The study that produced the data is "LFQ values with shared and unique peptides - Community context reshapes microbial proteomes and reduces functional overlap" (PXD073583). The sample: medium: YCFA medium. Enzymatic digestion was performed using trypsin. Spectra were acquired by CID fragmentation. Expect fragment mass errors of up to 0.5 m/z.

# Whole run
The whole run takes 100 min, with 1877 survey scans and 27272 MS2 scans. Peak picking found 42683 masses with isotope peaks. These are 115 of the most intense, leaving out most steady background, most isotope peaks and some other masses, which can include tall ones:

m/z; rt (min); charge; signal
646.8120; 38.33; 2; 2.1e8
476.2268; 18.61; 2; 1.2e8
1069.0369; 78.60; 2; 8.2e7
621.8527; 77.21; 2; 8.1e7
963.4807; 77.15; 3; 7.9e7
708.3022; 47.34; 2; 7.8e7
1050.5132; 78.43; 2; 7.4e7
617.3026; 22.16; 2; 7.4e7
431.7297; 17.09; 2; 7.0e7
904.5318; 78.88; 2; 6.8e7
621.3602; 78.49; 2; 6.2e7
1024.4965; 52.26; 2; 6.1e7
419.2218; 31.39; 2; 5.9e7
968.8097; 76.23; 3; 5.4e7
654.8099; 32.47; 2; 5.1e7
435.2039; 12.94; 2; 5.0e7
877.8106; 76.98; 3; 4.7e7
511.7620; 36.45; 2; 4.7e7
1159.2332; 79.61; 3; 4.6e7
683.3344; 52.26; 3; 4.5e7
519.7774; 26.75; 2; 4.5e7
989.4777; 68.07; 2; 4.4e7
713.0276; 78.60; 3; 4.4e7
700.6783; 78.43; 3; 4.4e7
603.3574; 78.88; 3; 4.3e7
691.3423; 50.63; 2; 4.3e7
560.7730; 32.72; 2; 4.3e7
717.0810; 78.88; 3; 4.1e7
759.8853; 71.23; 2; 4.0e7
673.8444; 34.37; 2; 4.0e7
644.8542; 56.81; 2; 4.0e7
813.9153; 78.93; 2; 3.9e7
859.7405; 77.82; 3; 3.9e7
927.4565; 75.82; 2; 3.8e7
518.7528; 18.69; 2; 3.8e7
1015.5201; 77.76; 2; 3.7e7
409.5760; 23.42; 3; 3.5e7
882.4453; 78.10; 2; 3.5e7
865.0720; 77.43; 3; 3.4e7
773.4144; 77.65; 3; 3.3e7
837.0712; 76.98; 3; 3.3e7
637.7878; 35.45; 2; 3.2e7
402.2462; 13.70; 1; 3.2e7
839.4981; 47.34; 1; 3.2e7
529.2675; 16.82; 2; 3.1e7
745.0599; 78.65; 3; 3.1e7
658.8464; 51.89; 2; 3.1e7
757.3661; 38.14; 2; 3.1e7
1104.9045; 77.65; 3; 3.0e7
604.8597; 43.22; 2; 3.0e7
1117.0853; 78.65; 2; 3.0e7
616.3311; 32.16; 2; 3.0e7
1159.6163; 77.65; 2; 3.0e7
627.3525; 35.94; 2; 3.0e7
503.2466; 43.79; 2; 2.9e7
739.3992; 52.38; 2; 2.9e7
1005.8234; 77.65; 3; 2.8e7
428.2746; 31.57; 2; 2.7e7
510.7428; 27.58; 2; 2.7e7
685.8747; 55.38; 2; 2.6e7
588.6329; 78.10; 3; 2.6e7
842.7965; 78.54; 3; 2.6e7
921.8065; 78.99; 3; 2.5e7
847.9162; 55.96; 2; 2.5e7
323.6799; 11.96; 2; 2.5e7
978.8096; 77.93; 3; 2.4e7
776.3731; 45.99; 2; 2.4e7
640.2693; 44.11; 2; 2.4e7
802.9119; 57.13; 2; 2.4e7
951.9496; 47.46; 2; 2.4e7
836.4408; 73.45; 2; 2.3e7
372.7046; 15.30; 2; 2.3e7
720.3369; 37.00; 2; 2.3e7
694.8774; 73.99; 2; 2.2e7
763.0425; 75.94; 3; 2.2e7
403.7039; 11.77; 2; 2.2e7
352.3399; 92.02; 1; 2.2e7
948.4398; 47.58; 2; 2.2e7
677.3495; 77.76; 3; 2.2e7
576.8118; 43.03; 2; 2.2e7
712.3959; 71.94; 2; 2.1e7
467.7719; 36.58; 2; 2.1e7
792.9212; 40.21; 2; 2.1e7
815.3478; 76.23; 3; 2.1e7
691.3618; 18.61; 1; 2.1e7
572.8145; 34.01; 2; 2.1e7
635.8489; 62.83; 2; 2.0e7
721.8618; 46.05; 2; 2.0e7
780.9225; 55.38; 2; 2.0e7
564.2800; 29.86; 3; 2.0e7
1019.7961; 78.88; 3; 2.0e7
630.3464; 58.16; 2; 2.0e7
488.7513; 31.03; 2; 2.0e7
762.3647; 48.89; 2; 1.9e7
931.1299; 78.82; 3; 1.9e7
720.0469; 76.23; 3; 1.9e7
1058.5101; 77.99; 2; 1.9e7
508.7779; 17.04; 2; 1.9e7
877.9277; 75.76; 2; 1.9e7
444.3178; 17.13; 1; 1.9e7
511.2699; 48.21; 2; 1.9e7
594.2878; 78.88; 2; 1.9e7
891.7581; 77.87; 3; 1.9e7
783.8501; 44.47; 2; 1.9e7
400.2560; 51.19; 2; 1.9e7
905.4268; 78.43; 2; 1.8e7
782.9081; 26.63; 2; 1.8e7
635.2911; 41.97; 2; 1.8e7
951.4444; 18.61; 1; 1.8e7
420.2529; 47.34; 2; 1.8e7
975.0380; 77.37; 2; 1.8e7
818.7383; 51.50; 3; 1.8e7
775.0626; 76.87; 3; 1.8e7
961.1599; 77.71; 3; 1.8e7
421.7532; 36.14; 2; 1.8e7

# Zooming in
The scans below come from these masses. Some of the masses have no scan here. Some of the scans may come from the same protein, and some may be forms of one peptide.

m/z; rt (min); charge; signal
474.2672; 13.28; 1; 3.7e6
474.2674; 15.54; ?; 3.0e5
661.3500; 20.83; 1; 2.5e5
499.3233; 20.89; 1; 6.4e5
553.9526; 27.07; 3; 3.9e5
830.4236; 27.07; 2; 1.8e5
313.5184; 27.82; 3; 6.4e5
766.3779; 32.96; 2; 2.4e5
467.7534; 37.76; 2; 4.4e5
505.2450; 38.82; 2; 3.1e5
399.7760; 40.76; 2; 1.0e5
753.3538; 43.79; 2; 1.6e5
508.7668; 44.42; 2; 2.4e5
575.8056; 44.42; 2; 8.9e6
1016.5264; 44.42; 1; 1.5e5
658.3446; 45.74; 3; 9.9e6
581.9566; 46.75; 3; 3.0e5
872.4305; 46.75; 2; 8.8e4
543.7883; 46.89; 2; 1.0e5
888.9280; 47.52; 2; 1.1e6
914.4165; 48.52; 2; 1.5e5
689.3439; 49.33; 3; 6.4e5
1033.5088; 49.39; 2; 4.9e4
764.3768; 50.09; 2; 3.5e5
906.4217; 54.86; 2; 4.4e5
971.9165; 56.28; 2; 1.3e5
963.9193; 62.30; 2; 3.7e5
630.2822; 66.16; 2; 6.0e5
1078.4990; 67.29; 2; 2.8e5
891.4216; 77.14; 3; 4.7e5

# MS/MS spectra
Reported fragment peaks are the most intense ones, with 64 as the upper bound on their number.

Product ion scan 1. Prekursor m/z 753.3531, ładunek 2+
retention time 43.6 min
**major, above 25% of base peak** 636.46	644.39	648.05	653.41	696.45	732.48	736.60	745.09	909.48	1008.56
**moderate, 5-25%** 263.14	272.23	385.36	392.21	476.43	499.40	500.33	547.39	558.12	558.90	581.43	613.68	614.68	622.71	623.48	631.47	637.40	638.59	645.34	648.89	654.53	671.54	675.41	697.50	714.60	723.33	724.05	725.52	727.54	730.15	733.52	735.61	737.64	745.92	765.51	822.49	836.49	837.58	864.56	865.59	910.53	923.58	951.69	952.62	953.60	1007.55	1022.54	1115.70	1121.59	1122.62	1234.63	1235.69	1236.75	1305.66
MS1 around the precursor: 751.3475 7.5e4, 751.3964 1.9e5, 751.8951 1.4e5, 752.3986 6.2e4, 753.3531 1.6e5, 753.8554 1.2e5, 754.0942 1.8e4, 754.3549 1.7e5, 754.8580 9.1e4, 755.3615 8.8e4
Peak identities:
| m/z | ion |
|---|---|
| 272.23 | y2 +PR |
| 385.36 | y3 +I |
| 499.40 | y4 +N |
| 636.46 | y5 +H |
| 735.61 | y6 +V |
| 864.56 | y7 +E |
| 951.69 | y8 +S |
| 476.43 | y8^2 |
| 558.12 | y9^2 +Y |
| 263.14 | b2 +DF |
| 392.21 | b3 +E |
| 1007.55 | b8 |
| 1121.59 | b9 +N |
| 1234.63 | b10 +I |
Assignment: DFEYSEVHNIPR, 99%

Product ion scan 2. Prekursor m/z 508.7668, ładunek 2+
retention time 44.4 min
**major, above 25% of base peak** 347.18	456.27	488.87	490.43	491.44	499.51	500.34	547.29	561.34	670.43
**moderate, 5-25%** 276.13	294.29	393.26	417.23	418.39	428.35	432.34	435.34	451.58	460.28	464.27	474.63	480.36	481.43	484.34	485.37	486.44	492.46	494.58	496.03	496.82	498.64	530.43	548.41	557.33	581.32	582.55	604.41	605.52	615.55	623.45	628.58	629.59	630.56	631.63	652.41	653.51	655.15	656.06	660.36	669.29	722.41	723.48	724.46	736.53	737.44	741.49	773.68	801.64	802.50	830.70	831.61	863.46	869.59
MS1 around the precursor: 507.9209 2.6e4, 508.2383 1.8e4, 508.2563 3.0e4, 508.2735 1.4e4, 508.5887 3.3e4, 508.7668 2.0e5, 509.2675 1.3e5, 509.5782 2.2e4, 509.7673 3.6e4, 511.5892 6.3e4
Peak identities:
| m/z | ion |
|---|---|
| 276.13 | y3 +GAE |
| 347.18 | y4 +A |
| 460.28 | y5 +I |
| 561.34 | y6 +T |
| 660.36 | y7 +V |
| 456.27 | b4 |
| 557.33 | b5 +T |
| 670.43 | b6 +I |
| 741.49 | b7 +A |
| 869.59 | b9 +GA |
| 652.41 | b6-H2O |
| 724.46 | b7-NH3 |
| 428.35 | a4 |
| 499.51 | precursor-H2O^2 |
| 653.51 | b6-H2O isotope |
Assignment: LENVTIAGAE, 99%

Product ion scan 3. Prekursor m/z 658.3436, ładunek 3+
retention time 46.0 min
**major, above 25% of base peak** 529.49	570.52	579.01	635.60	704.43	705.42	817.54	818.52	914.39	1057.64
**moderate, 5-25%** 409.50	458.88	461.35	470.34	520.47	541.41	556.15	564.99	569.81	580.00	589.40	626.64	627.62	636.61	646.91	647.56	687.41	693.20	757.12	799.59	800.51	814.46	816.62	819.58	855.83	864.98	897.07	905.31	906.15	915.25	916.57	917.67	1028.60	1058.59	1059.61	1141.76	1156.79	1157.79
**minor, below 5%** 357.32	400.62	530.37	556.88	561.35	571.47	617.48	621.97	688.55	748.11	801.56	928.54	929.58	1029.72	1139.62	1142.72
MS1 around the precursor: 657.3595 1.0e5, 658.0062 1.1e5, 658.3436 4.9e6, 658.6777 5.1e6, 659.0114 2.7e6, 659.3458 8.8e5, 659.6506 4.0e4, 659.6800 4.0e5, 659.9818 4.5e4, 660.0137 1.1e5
Peak identities: none
Assignment: unassigned

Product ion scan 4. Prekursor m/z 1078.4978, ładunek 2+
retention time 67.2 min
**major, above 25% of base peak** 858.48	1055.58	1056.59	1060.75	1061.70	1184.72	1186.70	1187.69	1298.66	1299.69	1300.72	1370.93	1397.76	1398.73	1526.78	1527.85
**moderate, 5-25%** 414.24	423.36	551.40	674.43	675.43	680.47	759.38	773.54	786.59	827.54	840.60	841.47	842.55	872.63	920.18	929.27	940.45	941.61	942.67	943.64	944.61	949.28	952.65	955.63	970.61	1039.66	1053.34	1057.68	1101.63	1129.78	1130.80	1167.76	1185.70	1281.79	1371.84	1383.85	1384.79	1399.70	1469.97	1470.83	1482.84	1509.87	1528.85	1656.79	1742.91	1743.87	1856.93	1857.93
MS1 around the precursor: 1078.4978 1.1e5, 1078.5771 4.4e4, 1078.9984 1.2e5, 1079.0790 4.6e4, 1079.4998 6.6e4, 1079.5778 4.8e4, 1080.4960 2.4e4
Peak identities: none
Assignment: no peptide assigned

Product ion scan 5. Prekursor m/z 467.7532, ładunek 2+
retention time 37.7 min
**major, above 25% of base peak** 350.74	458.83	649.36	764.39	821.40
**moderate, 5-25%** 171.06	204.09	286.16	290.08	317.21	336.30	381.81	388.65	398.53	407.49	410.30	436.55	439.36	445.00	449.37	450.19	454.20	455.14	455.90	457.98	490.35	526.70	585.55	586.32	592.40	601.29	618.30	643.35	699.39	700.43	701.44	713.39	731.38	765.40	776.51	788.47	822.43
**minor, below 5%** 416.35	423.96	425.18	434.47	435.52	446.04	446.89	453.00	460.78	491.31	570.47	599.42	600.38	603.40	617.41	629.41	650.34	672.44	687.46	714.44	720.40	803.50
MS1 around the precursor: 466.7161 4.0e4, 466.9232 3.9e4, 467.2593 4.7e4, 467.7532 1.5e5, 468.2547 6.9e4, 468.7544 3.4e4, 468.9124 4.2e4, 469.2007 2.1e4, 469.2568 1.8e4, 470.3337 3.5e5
Peak identities:
| m/z | ion |
|---|---|
| 204.09 | y2 +GK |
| 317.21 | y3 +L |
| 592.40 | y5 +QF |
| 649.36 | y6 +G |
| 764.39 | y7 +D |
| 821.40 | y8 +G |
| 171.06 | b2 +IG |
| 286.16 | b3 +D |
| 618.30 | b6 +GQF |
| 731.38 | b7 +L |
| 788.47 | b8 +G |
| 454.20 | b5-NH3 |
| 601.29 | b6-NH3 |
| 713.39 | b7-H2O |
| 458.83 | precursor-H2O^2 |
| 650.34 | y6 isotope |
| 765.40 | y7 isotope |
| 822.43 | y8 isotope |
Assignment: IGDGQFLGK, 99%

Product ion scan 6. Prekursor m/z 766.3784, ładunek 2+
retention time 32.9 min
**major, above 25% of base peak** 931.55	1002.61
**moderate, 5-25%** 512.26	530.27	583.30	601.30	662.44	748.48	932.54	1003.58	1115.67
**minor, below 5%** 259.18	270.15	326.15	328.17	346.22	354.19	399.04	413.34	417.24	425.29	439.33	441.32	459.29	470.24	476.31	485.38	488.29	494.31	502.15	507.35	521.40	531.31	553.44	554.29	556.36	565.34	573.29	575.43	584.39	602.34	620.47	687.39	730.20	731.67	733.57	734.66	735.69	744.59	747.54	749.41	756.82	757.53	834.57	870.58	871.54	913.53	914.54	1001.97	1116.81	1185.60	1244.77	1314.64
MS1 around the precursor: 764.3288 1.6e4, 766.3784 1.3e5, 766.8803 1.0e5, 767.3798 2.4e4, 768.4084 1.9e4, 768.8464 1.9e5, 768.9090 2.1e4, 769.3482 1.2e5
Peak identities:
| m/z | ion |
|---|---|
| 575.43 | y5 |
| 662.44 | y6 +S |
| 733.57 | y7 +A |
| 931.55 | y9 +PT |
| 1002.61 | y10 +A |
| 1115.67 | y11 +I |
| 417.24 | b4 |
| 530.27 | b5 +I |
| 601.30 | b6 +A |
| 870.58 | b9 +PTA |
| 913.53 | y9-H2O |
| 512.26 | b5-H2O |
| 583.30 | b6-H2O |
| 573.29 | a6 |
| 757.53 | precursor-H2O^2 |
| 531.31 | b5 isotope |
| 584.39 | b6-H2O isotope |
| 602.34 | b6 isotope |
| 734.66 | y7 isotope |
| 871.54 | b9 isotope |
| 932.54 | y9 isotope |
| 1003.58 | y10 isotope |
| 1116.81 | y11 isotope |
Assignment: ASEEIAPTASVEEAK, 99%

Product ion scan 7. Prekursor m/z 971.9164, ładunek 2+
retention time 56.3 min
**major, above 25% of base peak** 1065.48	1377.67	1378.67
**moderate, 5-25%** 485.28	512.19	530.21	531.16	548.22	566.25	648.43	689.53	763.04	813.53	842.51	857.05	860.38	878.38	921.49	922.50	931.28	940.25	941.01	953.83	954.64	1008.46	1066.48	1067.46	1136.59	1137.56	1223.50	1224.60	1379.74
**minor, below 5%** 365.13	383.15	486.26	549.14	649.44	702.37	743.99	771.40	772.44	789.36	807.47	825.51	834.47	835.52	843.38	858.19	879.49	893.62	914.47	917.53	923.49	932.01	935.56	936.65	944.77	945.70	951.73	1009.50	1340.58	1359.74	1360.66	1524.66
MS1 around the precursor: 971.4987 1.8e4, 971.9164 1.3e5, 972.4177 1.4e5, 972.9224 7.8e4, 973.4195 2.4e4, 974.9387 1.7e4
Peak identities:
| m/z | ion |
|---|---|
| 485.28 | y3 +YFR |
| 648.43 | y4 +Y |
| 834.47 | y5 +W |
| 921.49 | y6 +S |
| 1008.46 | y7 +S |
| 1065.48 | y8 +G |
| 1136.59 | y9 +A |
| 1223.50 | y10 +S |
| 1377.67 | y12 +PG |
| 689.53 | y12^2 |
| 1524.66 | y13 +M(+15.99) |
| 763.04 | y13^2 |
| 813.53 | y14^2 +T |
| 857.05 | y15^2 +S |
| 566.25 | b5 |
| 807.47 | b8 +PGS |
| 878.38 | b9 +A |
| 1360.66 | y12-NH3 |
| 548.22 | b5-H2O |
| 702.37 | b7-H2O |
| 789.36 | b8-H2O |
| 860.38 | b9-H2O |
| 917.53 | b10-H2O |
| 549.14 | b5-H2O isotope |
| 649.44 | y4 isotope |
| 879.49 | b9 isotope |
| 922.50 | y6 isotope |
| 1009.50 | y7 isotope |
| 1066.48 | y8 isotope |
| 1137.56 | y9 isotope |
| 1224.60 | y10 isotope |
| 1378.67 | y12 isotope |
Assignment: ETSTM(+15.99)PGSAGSSWYYFR, 99%

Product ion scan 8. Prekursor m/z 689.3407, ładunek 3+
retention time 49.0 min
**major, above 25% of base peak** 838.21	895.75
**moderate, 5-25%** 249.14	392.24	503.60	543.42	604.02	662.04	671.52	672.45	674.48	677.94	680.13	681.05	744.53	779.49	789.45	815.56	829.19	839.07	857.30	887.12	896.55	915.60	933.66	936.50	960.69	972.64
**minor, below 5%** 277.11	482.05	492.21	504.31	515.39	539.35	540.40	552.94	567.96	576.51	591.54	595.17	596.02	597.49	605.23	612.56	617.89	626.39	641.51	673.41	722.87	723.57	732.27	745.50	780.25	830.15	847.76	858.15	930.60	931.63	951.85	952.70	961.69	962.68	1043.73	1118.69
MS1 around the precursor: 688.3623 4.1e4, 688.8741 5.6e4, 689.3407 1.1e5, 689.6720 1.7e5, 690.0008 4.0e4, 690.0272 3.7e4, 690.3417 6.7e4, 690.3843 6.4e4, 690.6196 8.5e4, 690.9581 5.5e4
Peak identities:
| m/z | ion |
|---|---|
| 744.53 | y6 |
| 815.56 | y7 +A |
| 482.05 | y8^2 +F |
| 789.45 | y13^2 |
| 838.21 | y14^2 +P |
| 895.75 | y15^2 +D |
| 277.11 | b2 +YI |
| 392.24 | b3 +D |
| 626.39 | b10^2 |
| 662.04 | b11^2 +A |
| 960.69 | b16^2 |
| 829.19 | y14-H2O^2 |
| 249.14 | a2 |
| 745.50 | y6 isotope |
Assignment: YIDPDNKEEFANQELLK, 99%

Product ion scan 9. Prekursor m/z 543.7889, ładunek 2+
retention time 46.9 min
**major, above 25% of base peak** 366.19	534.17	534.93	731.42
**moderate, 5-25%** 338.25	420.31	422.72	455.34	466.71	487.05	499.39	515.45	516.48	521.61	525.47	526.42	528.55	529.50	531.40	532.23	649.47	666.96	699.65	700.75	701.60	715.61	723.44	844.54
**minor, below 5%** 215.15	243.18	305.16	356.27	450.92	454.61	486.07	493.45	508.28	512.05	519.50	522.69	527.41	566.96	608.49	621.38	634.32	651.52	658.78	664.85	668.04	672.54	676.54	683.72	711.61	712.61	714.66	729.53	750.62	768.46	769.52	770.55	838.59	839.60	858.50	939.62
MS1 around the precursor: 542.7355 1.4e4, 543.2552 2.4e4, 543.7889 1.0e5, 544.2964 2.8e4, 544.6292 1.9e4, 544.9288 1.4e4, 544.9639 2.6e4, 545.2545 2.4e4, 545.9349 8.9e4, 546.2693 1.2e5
Peak identities:
| m/z | ion |
|---|---|
| 420.31 | y4 |
| 634.32 | y6 +DV |
| 731.42 | y7 +P |
| 366.19 | y7^2 |
| 844.54 | y8 +L |
| 422.72 | y8^2 |
| 243.18 | b2 +EI |
| 356.27 | b3 +L |
| 768.46 | b7 |
| 939.62 | y9-H2O |
| 338.25 | b3-H2O |
| 649.47 | b6-H2O |
| 215.15 | a2 |
Assignment: EILPDVTGDK, 85%

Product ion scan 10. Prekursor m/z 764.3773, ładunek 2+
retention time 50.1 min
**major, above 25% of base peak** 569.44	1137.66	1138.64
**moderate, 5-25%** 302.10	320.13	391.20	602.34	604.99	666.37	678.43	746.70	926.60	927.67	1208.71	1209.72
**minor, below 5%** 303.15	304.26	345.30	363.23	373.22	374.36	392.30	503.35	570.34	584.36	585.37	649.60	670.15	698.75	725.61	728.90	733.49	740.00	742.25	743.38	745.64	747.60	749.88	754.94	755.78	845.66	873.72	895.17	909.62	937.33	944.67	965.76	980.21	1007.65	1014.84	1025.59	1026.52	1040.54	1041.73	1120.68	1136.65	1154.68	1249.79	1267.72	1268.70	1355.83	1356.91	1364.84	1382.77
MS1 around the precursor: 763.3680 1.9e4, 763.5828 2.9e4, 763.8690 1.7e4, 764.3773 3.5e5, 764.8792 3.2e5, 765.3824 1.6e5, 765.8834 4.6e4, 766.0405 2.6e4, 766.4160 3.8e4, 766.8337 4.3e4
Peak identities:
| m/z | ion |
|---|---|
| 503.35 | y4 |
| 666.37 | y5 +Y |
| 926.60 | y7 +PY |
| 1040.54 | y8 +N |
| 1137.66 | y9 +P |
| 569.44 | y9^2 |
| 1208.71 | y10 +A |
| 604.99 | y10^2 |
| 1355.83 | y11 +F |
| 678.43 | y11^2 |
| 728.90 | y12^2 +T |
| 320.13 | b3 +ATF |
| 391.20 | b4 +A |
| 602.34 | b6 +PN |
| 1025.59 | b9 +PYY |
| 1154.68 | b10 +E |
| 1267.72 | b11 +L |
| 909.62 | y7-NH3 |
| 302.10 | b3-H2O |
| 373.22 | b4-H2O |
| 1136.65 | b10-H2O |
| 363.23 | a4 |
| 392.30 | b4 isotope |
| 927.67 | y7 isotope |
| 1026.52 | b9 isotope |
| 1041.73 | y8 isotope |
| 1138.64 | y9 isotope |
| 1209.72 | y10 isotope |
| 1268.70 | b11 isotope |
| 1356.91 | y11 isotope |
Assignment: ATFAPNPYYELNK, 99%

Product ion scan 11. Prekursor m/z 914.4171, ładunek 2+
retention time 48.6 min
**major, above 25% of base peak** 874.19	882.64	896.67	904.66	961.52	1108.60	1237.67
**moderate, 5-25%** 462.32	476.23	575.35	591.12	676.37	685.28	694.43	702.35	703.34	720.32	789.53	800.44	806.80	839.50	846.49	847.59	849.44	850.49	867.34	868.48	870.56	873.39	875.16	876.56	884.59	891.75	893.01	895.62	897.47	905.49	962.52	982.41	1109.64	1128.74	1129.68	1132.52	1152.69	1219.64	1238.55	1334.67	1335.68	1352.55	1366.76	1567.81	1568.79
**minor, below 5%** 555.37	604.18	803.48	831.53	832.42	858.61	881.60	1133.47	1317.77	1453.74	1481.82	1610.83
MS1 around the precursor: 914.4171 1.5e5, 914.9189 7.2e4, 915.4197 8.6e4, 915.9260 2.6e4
Peak identities:
| m/z | ion |
|---|---|
| 476.23 | y4 |
| 575.35 | y5 +V |
| 676.37 | y6 +T |
| 789.53 | y7 +L |
| 846.49 | y8 +G |
| 961.52 | y9 +N(+0.98) |
| 1108.60 | y10 +F |
| 1237.67 | y11 +E |
| 1366.76 | y12 +E |
| 1453.74 | y13 +S |
| 1567.81 | y14 +N |
| 462.32 | b4 |
| 720.32 | b6 +EE |
| 867.34 | b7 +F |
| 982.41 | b8 +N(+0.98) |
| 1352.55 | b12 |
| 1481.82 | b13 +E |
| 1610.83 | b14 +E |
| 1219.64 | y11-H2O |
| 702.35 | b6-H2O |
| 849.44 | b7-H2O |
| 850.49 | b7-NH3 |
| 1334.67 | b12-H2O |
| 839.50 | a7 |
| 847.59 | y8 isotope |
| 868.48 | b7 isotope |
| 962.52 | y9 isotope |
| 1109.64 | y10 isotope |
| 1238.55 | y11 isotope |
| 1568.79 | y14 isotope |
Assignment: LM(+15.99)NSEEFN(+0.98)GLTVEEAK, 99%

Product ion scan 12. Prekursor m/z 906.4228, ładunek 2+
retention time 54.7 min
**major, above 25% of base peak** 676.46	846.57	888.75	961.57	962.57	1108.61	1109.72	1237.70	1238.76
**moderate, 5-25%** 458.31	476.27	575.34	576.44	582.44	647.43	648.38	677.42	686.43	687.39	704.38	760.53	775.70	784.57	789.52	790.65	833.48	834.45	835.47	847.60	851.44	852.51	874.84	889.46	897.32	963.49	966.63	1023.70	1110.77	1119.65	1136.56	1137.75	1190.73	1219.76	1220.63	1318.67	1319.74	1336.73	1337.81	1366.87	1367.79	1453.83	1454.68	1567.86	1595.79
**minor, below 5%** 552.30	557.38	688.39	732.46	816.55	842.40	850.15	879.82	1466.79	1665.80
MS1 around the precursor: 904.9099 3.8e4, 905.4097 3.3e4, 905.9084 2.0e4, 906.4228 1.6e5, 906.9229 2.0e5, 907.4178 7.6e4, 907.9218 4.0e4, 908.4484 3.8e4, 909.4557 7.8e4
Against scan 11, the neutral mass is about 15.99 Da lighter. Shared peaks include scan 11's y7, y8, y9, y10, y11, y12, y13 and y14. Moved by the same mass: that scan's b6 to 704.38, b7 to 851.44, b8 to 966.63, b12 to 1336.73.
Peak identities:
| m/z | ion |
|---|---|
| 476.27 | y4 |
| 676.46 | y6 +TV |
| 789.52 | y7 +L |
| 846.57 | y8 +G |
| 961.57 | y9 +N(+0.98) |
| 1108.61 | y10 +F |
| 1237.70 | y11 +E |
| 1366.87 | y12 +E |
| 1453.83 | y13 +S |
| 1567.86 | y14 +N |
| 784.57 | y14^2 |
| 850.15 | y15^2 +M |
| 704.38 | b6 |
| 851.44 | b7 +F |
| 966.63 | b8 +N(+0.98) |
| 1136.56 | b10 +GL |
| 1336.73 | b12 +TV |
| 1665.80 | b15 +EEA |
| 458.31 | y4-H2O |
| 686.43 | b6-H2O |
| 687.39 | b6-NH3 |
| 833.48 | b7-H2O |
| 834.45 | b7-NH3 |
| 1119.65 | b10-NH3 |
| 1318.67 | b12-H2O |
| 575.34 | b5 or y5 |
| 1219.76 | y11-H2O or b11-H2O |
| 897.32 | precursor-H2O^2 |
| 677.42 | y6 isotope |
| 688.39 | b6-NH3 isotope |
| 790.65 | y7 isotope |
| 835.47 | b7-NH3 isotope |
| 847.60 | y8 isotope |
| 852.51 | b7 isotope |
| 962.57 | y9 isotope |
| 1109.72 | y10 isotope |
| 1137.75 | b10 isotope |
| 1238.76 | y11 isotope |
| 1337.81 | b12 isotope |
| 1367.79 | y12 isotope |
| 1454.68 | y13 isotope |
Assignment: LMNSEEFN(+0.98)GLTVEEAK, 99%

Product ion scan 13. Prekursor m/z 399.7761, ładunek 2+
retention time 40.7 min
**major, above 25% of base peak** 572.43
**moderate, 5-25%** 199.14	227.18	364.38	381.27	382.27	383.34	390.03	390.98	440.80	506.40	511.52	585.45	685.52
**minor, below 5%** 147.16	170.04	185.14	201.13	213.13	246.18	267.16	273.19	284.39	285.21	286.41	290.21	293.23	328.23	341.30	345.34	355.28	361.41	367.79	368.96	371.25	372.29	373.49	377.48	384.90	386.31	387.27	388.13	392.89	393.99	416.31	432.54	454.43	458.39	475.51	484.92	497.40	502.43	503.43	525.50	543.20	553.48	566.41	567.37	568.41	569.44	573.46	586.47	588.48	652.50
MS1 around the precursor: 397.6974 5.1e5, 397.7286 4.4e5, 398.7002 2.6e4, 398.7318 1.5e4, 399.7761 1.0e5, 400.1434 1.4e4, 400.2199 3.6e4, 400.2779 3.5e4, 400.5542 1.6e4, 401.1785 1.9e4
Peak identities:
| m/z | ion |
|---|---|
| 147.16 | y1 +K |
| 246.18 | y2 +V |
| 345.34 | y3 +V |
| 458.39 | y4 +I |
| 572.43 | y5 +N |
| 685.52 | y6 +L |
| 227.18 | b2 +IL |
| 341.30 | b3 +N |
| 553.48 | b5 +IV |
| 652.50 | b6 +V |
| 199.14 | a2 |
| 573.46 | y5 isotope |
Assignment: ILNIVVK, 99%

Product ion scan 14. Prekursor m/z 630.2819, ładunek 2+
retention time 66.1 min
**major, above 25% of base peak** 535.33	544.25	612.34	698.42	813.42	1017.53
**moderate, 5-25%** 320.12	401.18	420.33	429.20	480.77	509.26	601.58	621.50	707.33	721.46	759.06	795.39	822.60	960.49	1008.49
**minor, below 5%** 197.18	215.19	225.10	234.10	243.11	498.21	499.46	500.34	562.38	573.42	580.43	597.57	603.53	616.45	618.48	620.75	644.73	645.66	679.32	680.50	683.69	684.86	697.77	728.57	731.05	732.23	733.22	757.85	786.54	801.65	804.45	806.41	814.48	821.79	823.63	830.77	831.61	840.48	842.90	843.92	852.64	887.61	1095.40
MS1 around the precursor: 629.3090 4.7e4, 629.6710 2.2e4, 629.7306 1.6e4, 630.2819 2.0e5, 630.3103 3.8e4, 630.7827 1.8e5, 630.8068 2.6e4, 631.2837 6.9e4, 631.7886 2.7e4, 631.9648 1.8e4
Peak identities:
| m/z | ion |
|---|---|
| 234.10 | y2 +SK |
| 420.33 | y3 +W |
| 535.33 | y4 +D |
| 698.42 | y5 +Y |
| 813.42 | y6 +D |
| 960.49 | y7 +F |
| 480.77 | y7^2 |
| 1017.53 | y8 +G |
| 509.26 | y8^2 |
| 243.11 | b2 +EL |
| 562.38 | b5 +GFD |
| 795.39 | y6-H2O |
| 225.10 | b2-H2O |
| 429.20 | b4-H2O |
| 544.25 | b5-H2O |
| 707.33 | b6-H2O |
| 1008.49 | b8-H2O |
| 215.19 | a2 |
| 621.50 | precursor-H2O^2 |
| 814.48 | y6 isotope |
Assignment: ELGFDYDWSK, 99%

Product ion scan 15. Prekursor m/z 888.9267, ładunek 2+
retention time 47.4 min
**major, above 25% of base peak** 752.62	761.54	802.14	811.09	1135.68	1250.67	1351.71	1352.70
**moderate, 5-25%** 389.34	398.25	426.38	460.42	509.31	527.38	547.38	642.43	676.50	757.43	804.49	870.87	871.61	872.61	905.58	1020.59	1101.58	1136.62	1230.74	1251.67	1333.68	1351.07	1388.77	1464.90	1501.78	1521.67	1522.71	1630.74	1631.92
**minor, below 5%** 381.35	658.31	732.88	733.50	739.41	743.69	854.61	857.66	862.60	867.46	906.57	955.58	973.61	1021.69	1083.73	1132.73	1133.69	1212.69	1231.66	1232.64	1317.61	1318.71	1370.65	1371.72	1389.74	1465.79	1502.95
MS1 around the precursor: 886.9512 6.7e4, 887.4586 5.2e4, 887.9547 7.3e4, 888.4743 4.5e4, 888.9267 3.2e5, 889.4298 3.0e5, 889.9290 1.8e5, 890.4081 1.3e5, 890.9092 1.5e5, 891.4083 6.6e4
Peak identities:
| m/z | ion |
|---|---|
| 389.34 | y3 +LEK |
| 460.42 | y4 +A |
| 547.38 | y5 +S |
| 676.50 | y6 +E |
| 804.49 | y7 +Q |
| 905.58 | y8 +T |
| 1020.59 | y9 +D |
| 1135.68 | y10 +D |
| 1250.67 | y11 +D |
| 1351.71 | y12 +T |
| 1464.90 | y13 +L |
| 732.88 | y13^2 |
| 1521.67 | y14 +G |
| 761.54 | y14^2 |
| 811.09 | y15^2 +V |
| 426.38 | b5 |
| 527.38 | b6 +T |
| 642.43 | b7 +D |
| 757.43 | b8 +D |
| 973.61 | b10 +DT |
| 1101.58 | b11 +Q |
| 1230.74 | b12 +E |
| 1317.61 | b13 +S |
| 1388.77 | b14 +A |
| 1501.78 | b15 +L |
| 1630.74 | b16 +E |
| 1232.64 | y11-H2O |
| 1333.68 | y12-H2O |
| 752.62 | y14-H2O^2 |
| 802.14 | y15-H2O^2 |
| 509.31 | b6-H2O |
| 739.41 | b8-H2O |
| 854.61 | b9-H2O |
| 955.58 | b10-H2O |
| 1083.73 | b11-H2O |
| 1212.69 | b12-H2O |
| 1370.65 | b14-H2O |
| 398.25 | a5 |
| 906.57 | y8 isotope |
| 1021.69 | y9 isotope |
| 1136.62 | y10 isotope |
| 1231.66 | b12 isotope |
| 1251.67 | y11 isotope |
| 1318.71 | b13 isotope |
| 1352.70 | y12 isotope |
| 1389.74 | b14 isotope |
| 1465.79 | y13 isotope |
| 1502.95 | b15 isotope |
| 1522.71 | y14 isotope |
| 1631.92 | b16 isotope |
Assignment: GVVGLTDDDTQESALEK, 99%

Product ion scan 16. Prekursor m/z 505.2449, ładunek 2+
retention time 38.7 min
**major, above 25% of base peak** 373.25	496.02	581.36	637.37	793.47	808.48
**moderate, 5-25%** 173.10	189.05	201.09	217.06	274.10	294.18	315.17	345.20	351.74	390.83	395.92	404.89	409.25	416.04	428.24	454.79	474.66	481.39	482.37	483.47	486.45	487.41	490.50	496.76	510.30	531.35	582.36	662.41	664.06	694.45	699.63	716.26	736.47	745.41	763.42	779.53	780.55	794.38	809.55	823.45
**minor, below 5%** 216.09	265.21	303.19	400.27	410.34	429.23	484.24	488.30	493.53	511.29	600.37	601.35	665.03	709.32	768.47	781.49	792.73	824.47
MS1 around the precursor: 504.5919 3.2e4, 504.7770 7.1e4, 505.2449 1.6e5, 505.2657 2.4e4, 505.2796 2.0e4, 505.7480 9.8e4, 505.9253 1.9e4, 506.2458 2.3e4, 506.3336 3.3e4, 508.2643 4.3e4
Peak identities:
| m/z | ion |
|---|---|
| 294.18 | y2 +FK |
| 409.25 | y3 +D |
| 637.37 | y5 +EV |
| 736.47 | y6 +V |
| 793.47 | y7 +G |
| 217.06 | b2 +SE |
| 274.10 | b3 +G |
| 373.25 | b4 +V |
| 601.35 | b6 +EV |
| 716.26 | b7 +D |
| 189.05 | a2 |
| 345.20 | a4 |
| 496.02 | precursor-H2O^2 |
| 410.34 | y3 isotope |
| 794.38 | y7 isotope |
Assignment: SEGVEVDFK, 98%

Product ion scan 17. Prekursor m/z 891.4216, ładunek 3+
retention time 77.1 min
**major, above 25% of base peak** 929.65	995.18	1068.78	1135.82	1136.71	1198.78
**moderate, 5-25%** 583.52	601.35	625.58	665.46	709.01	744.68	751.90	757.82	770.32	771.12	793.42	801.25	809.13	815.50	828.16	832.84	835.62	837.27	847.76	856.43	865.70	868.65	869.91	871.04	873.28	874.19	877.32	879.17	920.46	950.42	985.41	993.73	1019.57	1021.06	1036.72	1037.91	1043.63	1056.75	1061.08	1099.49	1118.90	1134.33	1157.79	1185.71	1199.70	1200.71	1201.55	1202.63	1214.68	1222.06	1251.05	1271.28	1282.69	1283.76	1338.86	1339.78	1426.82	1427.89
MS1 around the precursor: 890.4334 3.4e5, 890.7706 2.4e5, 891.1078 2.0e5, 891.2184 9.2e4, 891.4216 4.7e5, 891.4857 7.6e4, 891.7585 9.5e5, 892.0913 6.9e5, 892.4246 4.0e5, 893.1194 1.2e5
Peak identities:
| m/z | ion |
|---|---|
| 1201.55 | y11 |
| 665.46 | y12^2 +K |
| 709.01 | y13^2 +S |
| 744.68 | y14^2 +A |
| 809.13 | y15^2 +E |
| 865.70 | y16^2 +L |
| 929.65 | y18^2 +GA |
| 995.18 | y19^2 +M |
| 1068.78 | y20^2 +F |
| 1134.33 | y21^2 +M |
| 1198.78 | y22^2 +E |
| 815.50 | b6 |
| 601.35 | y11^2 or y17^3 |
| 1185.71 | b21^2 or b10 |
| 1202.63 | y11 isotope |
Assignment: LYEMFMGALEASKPWSDQGVEGAR, 90%

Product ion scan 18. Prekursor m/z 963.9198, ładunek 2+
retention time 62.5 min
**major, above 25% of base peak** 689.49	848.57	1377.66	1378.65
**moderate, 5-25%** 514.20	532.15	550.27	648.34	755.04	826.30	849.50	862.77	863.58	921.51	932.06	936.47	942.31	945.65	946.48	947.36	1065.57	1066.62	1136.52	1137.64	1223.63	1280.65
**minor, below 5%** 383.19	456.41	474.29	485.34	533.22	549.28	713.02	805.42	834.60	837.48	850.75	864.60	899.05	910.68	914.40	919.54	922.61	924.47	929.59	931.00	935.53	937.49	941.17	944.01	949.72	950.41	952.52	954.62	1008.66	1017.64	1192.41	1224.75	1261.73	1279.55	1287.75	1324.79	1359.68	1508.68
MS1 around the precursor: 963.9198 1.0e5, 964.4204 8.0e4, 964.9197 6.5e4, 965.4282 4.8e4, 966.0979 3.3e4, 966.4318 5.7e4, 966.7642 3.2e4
Compared with scan 7, the neutral mass is about 15.99 Da lighter. The peaks in common include that scan's y5, y6, y7, y8, y9, y10, y12 and y12^2. Shifted by that mass, divided by the ion's charge: that scan's b5 to 550.27, y13 to 1508.68, y13^2 to 755.04, y14^2 to 805.42.
Peak identities:
| m/z | ion |
|---|---|
| 485.34 | y3 +YFR |
| 648.34 | y4 +Y |
| 834.60 | y5 +W |
| 921.51 | y6 +S |
| 1008.66 | y7 +S |
| 1065.57 | y8 +G |
| 1136.52 | y9 +A |
| 1223.63 | y10 +S |
| 1280.65 | y11 +G |
| 1377.66 | y12 +P |
| 689.49 | y12^2 |
| 1508.68 | y13 +M |
| 755.04 | y13^2 |
| 805.42 | y14^2 +T |
| 550.27 | b5 |
| 919.54 | b10 |
| 1279.55 | b13 +SSW |
| 1359.68 | y12-H2O |
| 532.15 | b5-H2O |
| 533.22 | b5-H2O isotope |
| 922.61 | y6 isotope |
| 1066.62 | y8 isotope |
| 1137.64 | y9 isotope |
| 1224.75 | y10 isotope |
| 1378.65 | y12 isotope |
Assignment: ETSTMPGSAGSSWYYFR, 99%

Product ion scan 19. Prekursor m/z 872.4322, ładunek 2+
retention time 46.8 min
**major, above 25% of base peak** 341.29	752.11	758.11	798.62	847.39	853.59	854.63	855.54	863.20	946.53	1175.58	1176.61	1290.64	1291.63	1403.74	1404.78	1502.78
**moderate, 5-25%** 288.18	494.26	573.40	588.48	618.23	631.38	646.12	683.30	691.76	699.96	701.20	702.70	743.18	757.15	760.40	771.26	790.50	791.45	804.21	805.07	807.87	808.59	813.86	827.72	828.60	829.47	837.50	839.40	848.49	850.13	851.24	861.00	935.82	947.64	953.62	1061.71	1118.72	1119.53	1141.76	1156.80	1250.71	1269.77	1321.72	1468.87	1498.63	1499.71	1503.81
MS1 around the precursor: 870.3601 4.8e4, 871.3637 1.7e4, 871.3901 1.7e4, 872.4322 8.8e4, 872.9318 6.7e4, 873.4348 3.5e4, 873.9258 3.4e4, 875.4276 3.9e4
Peak identities:
| m/z | ion |
|---|---|
| 494.26 | y4 |
| 631.38 | y5 +H |
| 760.40 | y6 +E |
| 847.39 | y7 +S |
| 946.53 | y8 +V |
| 1061.71 | y9 +D |
| 1118.72 | y10 +G |
| 1175.58 | y11 +G |
| 588.48 | y11^2 |
| 1290.64 | y12 +D |
| 646.12 | y12^2 |
| 1403.74 | y13 +I |
| 702.70 | y13^2 |
| 1502.78 | y14 +V |
| 752.11 | y14^2 |
| 341.29 | b3 +IQV |
| 683.30 | b7 |
| 798.62 | b8 +D |
| 1250.71 | b12 |
| 1321.72 | b13 +A |
| 1468.87 | b14 +F |
| 829.47 | y7-H2O |
| 863.20 | precursor-H2O^2 |
| 848.49 | y7 isotope |
| 947.64 | y8 isotope |
| 1119.53 | y10 isotope |
| 1176.61 | y11 isotope |
| 1291.63 | y12 isotope |
| 1404.78 | y13 isotope |
| 1503.81 | y14 isotope |
Assignment: IQVIDGGDVSEHAFEK, 99%

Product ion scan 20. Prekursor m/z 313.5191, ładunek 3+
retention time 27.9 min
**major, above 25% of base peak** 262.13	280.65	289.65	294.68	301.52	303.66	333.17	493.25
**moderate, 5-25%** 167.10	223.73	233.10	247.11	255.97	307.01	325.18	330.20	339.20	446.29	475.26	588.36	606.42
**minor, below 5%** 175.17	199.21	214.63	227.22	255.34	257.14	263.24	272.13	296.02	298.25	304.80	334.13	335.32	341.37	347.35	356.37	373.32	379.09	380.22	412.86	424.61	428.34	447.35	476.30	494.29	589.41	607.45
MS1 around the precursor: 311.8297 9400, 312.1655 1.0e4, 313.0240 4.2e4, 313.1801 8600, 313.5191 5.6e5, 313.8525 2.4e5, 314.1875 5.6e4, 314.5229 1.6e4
Peak identities: none
Assignment: unidentified

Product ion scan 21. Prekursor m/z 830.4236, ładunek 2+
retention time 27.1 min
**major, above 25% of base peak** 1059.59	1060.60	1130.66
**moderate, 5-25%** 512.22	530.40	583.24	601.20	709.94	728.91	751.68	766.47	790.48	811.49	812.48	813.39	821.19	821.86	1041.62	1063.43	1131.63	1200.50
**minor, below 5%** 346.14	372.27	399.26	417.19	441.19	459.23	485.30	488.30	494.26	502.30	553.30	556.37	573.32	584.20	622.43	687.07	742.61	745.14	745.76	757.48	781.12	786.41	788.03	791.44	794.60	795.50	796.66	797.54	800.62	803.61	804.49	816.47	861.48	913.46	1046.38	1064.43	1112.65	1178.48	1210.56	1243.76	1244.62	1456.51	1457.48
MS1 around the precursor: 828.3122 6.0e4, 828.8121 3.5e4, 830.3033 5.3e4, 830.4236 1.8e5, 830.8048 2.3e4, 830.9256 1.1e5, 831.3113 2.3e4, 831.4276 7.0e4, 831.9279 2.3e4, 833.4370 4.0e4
Relative to scan 6, the neutral mass is about 128.09 Da heavier. Shared peaks include that scan's b4 and b6. Shifted by that mass: scan 6's y6 to 790.48 (y7 here), y7 to 861.48 (y8 here), y9 to 1059.59 (y10 here), y10 to 1130.66 (y11 here), y11 to 1243.76 (y12 here).
Peak identities:
| m/z | ion |
|---|---|
| 346.14 | y3 +AKK |
| 790.48 | y7 |
| 861.48 | y8 +A |
| 1059.59 | y10 +PT |
| 1130.66 | y11 +A |
| 1243.76 | y12 +I |
| 622.43 | y12^2 |
| 417.19 | b4 |
| 601.20 | b6 +IA |
| 1041.62 | y10-H2O |
| 1112.65 | y11-H2O |
| 399.26 | b4-H2O |
| 512.22 | b5-H2O |
| 583.24 | b6-H2O |
| 502.30 | a5 |
| 573.32 | a6 |
| 821.19 | precursor-H2O^2 |
| 584.20 | b6-H2O isotope |
| 791.44 | y7 isotope |
| 1060.60 | y10 isotope |
| 1131.63 | y11 isotope |
Assignment: ASEEIAPTASVEEAKK, 99%

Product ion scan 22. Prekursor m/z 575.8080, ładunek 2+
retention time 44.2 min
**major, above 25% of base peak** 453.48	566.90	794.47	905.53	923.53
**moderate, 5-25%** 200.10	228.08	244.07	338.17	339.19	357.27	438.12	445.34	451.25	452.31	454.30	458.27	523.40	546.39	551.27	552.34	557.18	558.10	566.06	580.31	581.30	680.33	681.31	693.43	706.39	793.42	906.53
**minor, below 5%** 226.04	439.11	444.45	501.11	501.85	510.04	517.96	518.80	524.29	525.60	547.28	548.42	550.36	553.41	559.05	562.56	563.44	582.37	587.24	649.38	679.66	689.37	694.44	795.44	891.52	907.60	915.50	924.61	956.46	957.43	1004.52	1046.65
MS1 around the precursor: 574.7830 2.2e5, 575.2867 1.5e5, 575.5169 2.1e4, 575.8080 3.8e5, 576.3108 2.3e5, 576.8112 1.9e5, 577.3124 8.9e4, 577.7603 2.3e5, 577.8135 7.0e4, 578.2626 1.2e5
Peak identities:
| m/z | ion |
|---|---|
| 445.34 | y4 |
| 546.39 | y5 +T |
| 693.43 | y6 +F |
| 794.47 | y7 +T |
| 923.53 | y8 +E |
| 518.80 | y9^2 +I |
| 228.08 | b2 +NI |
| 357.27 | b3 +E |
| 458.27 | b4 +T |
| 706.39 | b6 +FT |
| 891.52 | b8 +GQ |
| 1004.52 | b9 +L |
| 905.53 | y8-H2O |
| 453.48 | y8-H2O^2 |
| 587.24 | b5-H2O |
| 689.37 | b6-NH3 |
| 200.10 | a2 |
| 566.90 | precursor-H2O^2 |
| 547.28 | y5 isotope |
| 694.44 | y6 isotope |
| 795.44 | y7 isotope |
| 924.61 | y8 isotope |
Assignment: NIETFTGQLK, 99%

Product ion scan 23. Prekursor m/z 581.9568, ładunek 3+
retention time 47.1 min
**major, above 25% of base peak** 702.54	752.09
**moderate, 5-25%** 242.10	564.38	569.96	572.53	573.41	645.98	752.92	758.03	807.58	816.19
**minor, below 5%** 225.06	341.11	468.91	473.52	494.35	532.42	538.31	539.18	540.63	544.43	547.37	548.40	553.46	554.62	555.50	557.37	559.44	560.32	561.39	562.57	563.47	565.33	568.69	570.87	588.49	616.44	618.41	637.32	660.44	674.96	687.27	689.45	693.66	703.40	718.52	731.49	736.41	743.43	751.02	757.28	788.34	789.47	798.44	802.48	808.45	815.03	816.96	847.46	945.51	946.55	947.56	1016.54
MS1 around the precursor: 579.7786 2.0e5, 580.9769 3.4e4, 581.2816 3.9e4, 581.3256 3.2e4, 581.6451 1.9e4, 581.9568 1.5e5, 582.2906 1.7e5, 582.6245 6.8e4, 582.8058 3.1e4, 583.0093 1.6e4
The same neutral mass as scan 19, at another charge and at about the same time. The peaks in common include scan 19's b3, y8, y11^2, y12^2, y13^2 and y14^2.
Peak identities:
| m/z | ion |
|---|---|
| 946.55 | y8 |
| 588.49 | y11^2 +GGD |
| 645.98 | y12^2 +D |
| 702.54 | y13^2 +I |
| 752.09 | y14^2 +V |
| 816.19 | y15^2 +Q |
| 242.10 | b2 +IQ |
| 341.11 | b3 +V |
| 225.06 | b2-NH3 |
| 947.56 | y8 isotope |
Assignment: IQVIDGGDVSEHAFEK, 99%

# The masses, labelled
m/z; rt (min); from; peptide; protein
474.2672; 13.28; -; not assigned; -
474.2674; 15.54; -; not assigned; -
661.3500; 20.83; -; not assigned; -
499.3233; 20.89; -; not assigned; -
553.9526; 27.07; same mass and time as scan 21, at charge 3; ASEEIAPTASVEEAKK; PmbA protein (A0A1M5TWX6)
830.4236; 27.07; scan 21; ASEEIAPTASVEEAKK; PmbA protein (A0A1M5TWX6)
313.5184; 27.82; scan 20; not assigned; -
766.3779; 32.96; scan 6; ASEEIAPTASVEEAK; PmbA protein (A0A1M5TWX6)
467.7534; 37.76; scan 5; IGDGQFLGK; PmbA protein (A0A1M5TWX6)
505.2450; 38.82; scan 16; SEGVEVDFK; leuS
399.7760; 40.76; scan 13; ILNIVVK; leuS
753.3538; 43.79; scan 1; DFEYSEVHNIPR; leuS
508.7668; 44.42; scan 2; LENVTIAGAE; PmbA protein (A0A1M5TWX6)
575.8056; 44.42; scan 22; NIETFTGQLK; leuS
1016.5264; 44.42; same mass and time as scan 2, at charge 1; LENVTIAGAE; PmbA protein (A0A1M5TWX6)
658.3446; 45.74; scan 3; not assigned; -
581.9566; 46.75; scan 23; IQVIDGGDVSEHAFEK; leuS
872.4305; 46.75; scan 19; IQVIDGGDVSEHAFEK; leuS
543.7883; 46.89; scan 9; EILPDVTGDK; PmbA protein (A0A1M5TWX6)
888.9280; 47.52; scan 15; GVVGLTDDDTQESALEK; leuS
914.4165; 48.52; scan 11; LM(+15.99)NSEEFN(+0.98)GLTVEEAK; leuS
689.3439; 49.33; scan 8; YIDPDNKEEFANQELLK; leuS
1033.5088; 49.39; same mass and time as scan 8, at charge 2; YIDPDNKEEFANQELLK; leuS
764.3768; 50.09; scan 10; ATFAPNPYYELNK; PmbA protein (A0A1M5TWX6)
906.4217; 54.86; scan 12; LMNSEEFN(+0.98)GLTVEEAK; leuS
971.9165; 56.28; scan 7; ETSTM(+15.99)PGSAGSSWYYFR; leuS
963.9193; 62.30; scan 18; ETSTMPGSAGSSWYYFR; leuS
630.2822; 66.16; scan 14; ELGFDYDWSK; leuS
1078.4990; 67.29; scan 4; not assigned; -
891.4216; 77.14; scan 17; LYEMFMGALEASKPWSDQGVEGAR; leuS

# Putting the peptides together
- Scans 1, 7, 8, 11, 12, 13, 14, 15, 16, 17, 18, 19, 22 and 23: 11 peptides of Leucine--tRNA ligase (leuS, A0A1M6BID4, Butyrivibrio fibrisolvens). These scans cover residues 104-123, 226-234, 347-374, 384-399, 491-524, 607-630, 756-772 and 798-804 of its 804 residues.
- Scans 2, 5, 6, 9, 10 and 21: 6 peptides of PmbA protein (SAMN02745229_00646, A0A1M5TWX6, Butyrivibrio fibrisolvens). These scans cover residues 55-79, 88-100, 257-266 and 415-424 of its 424 residues.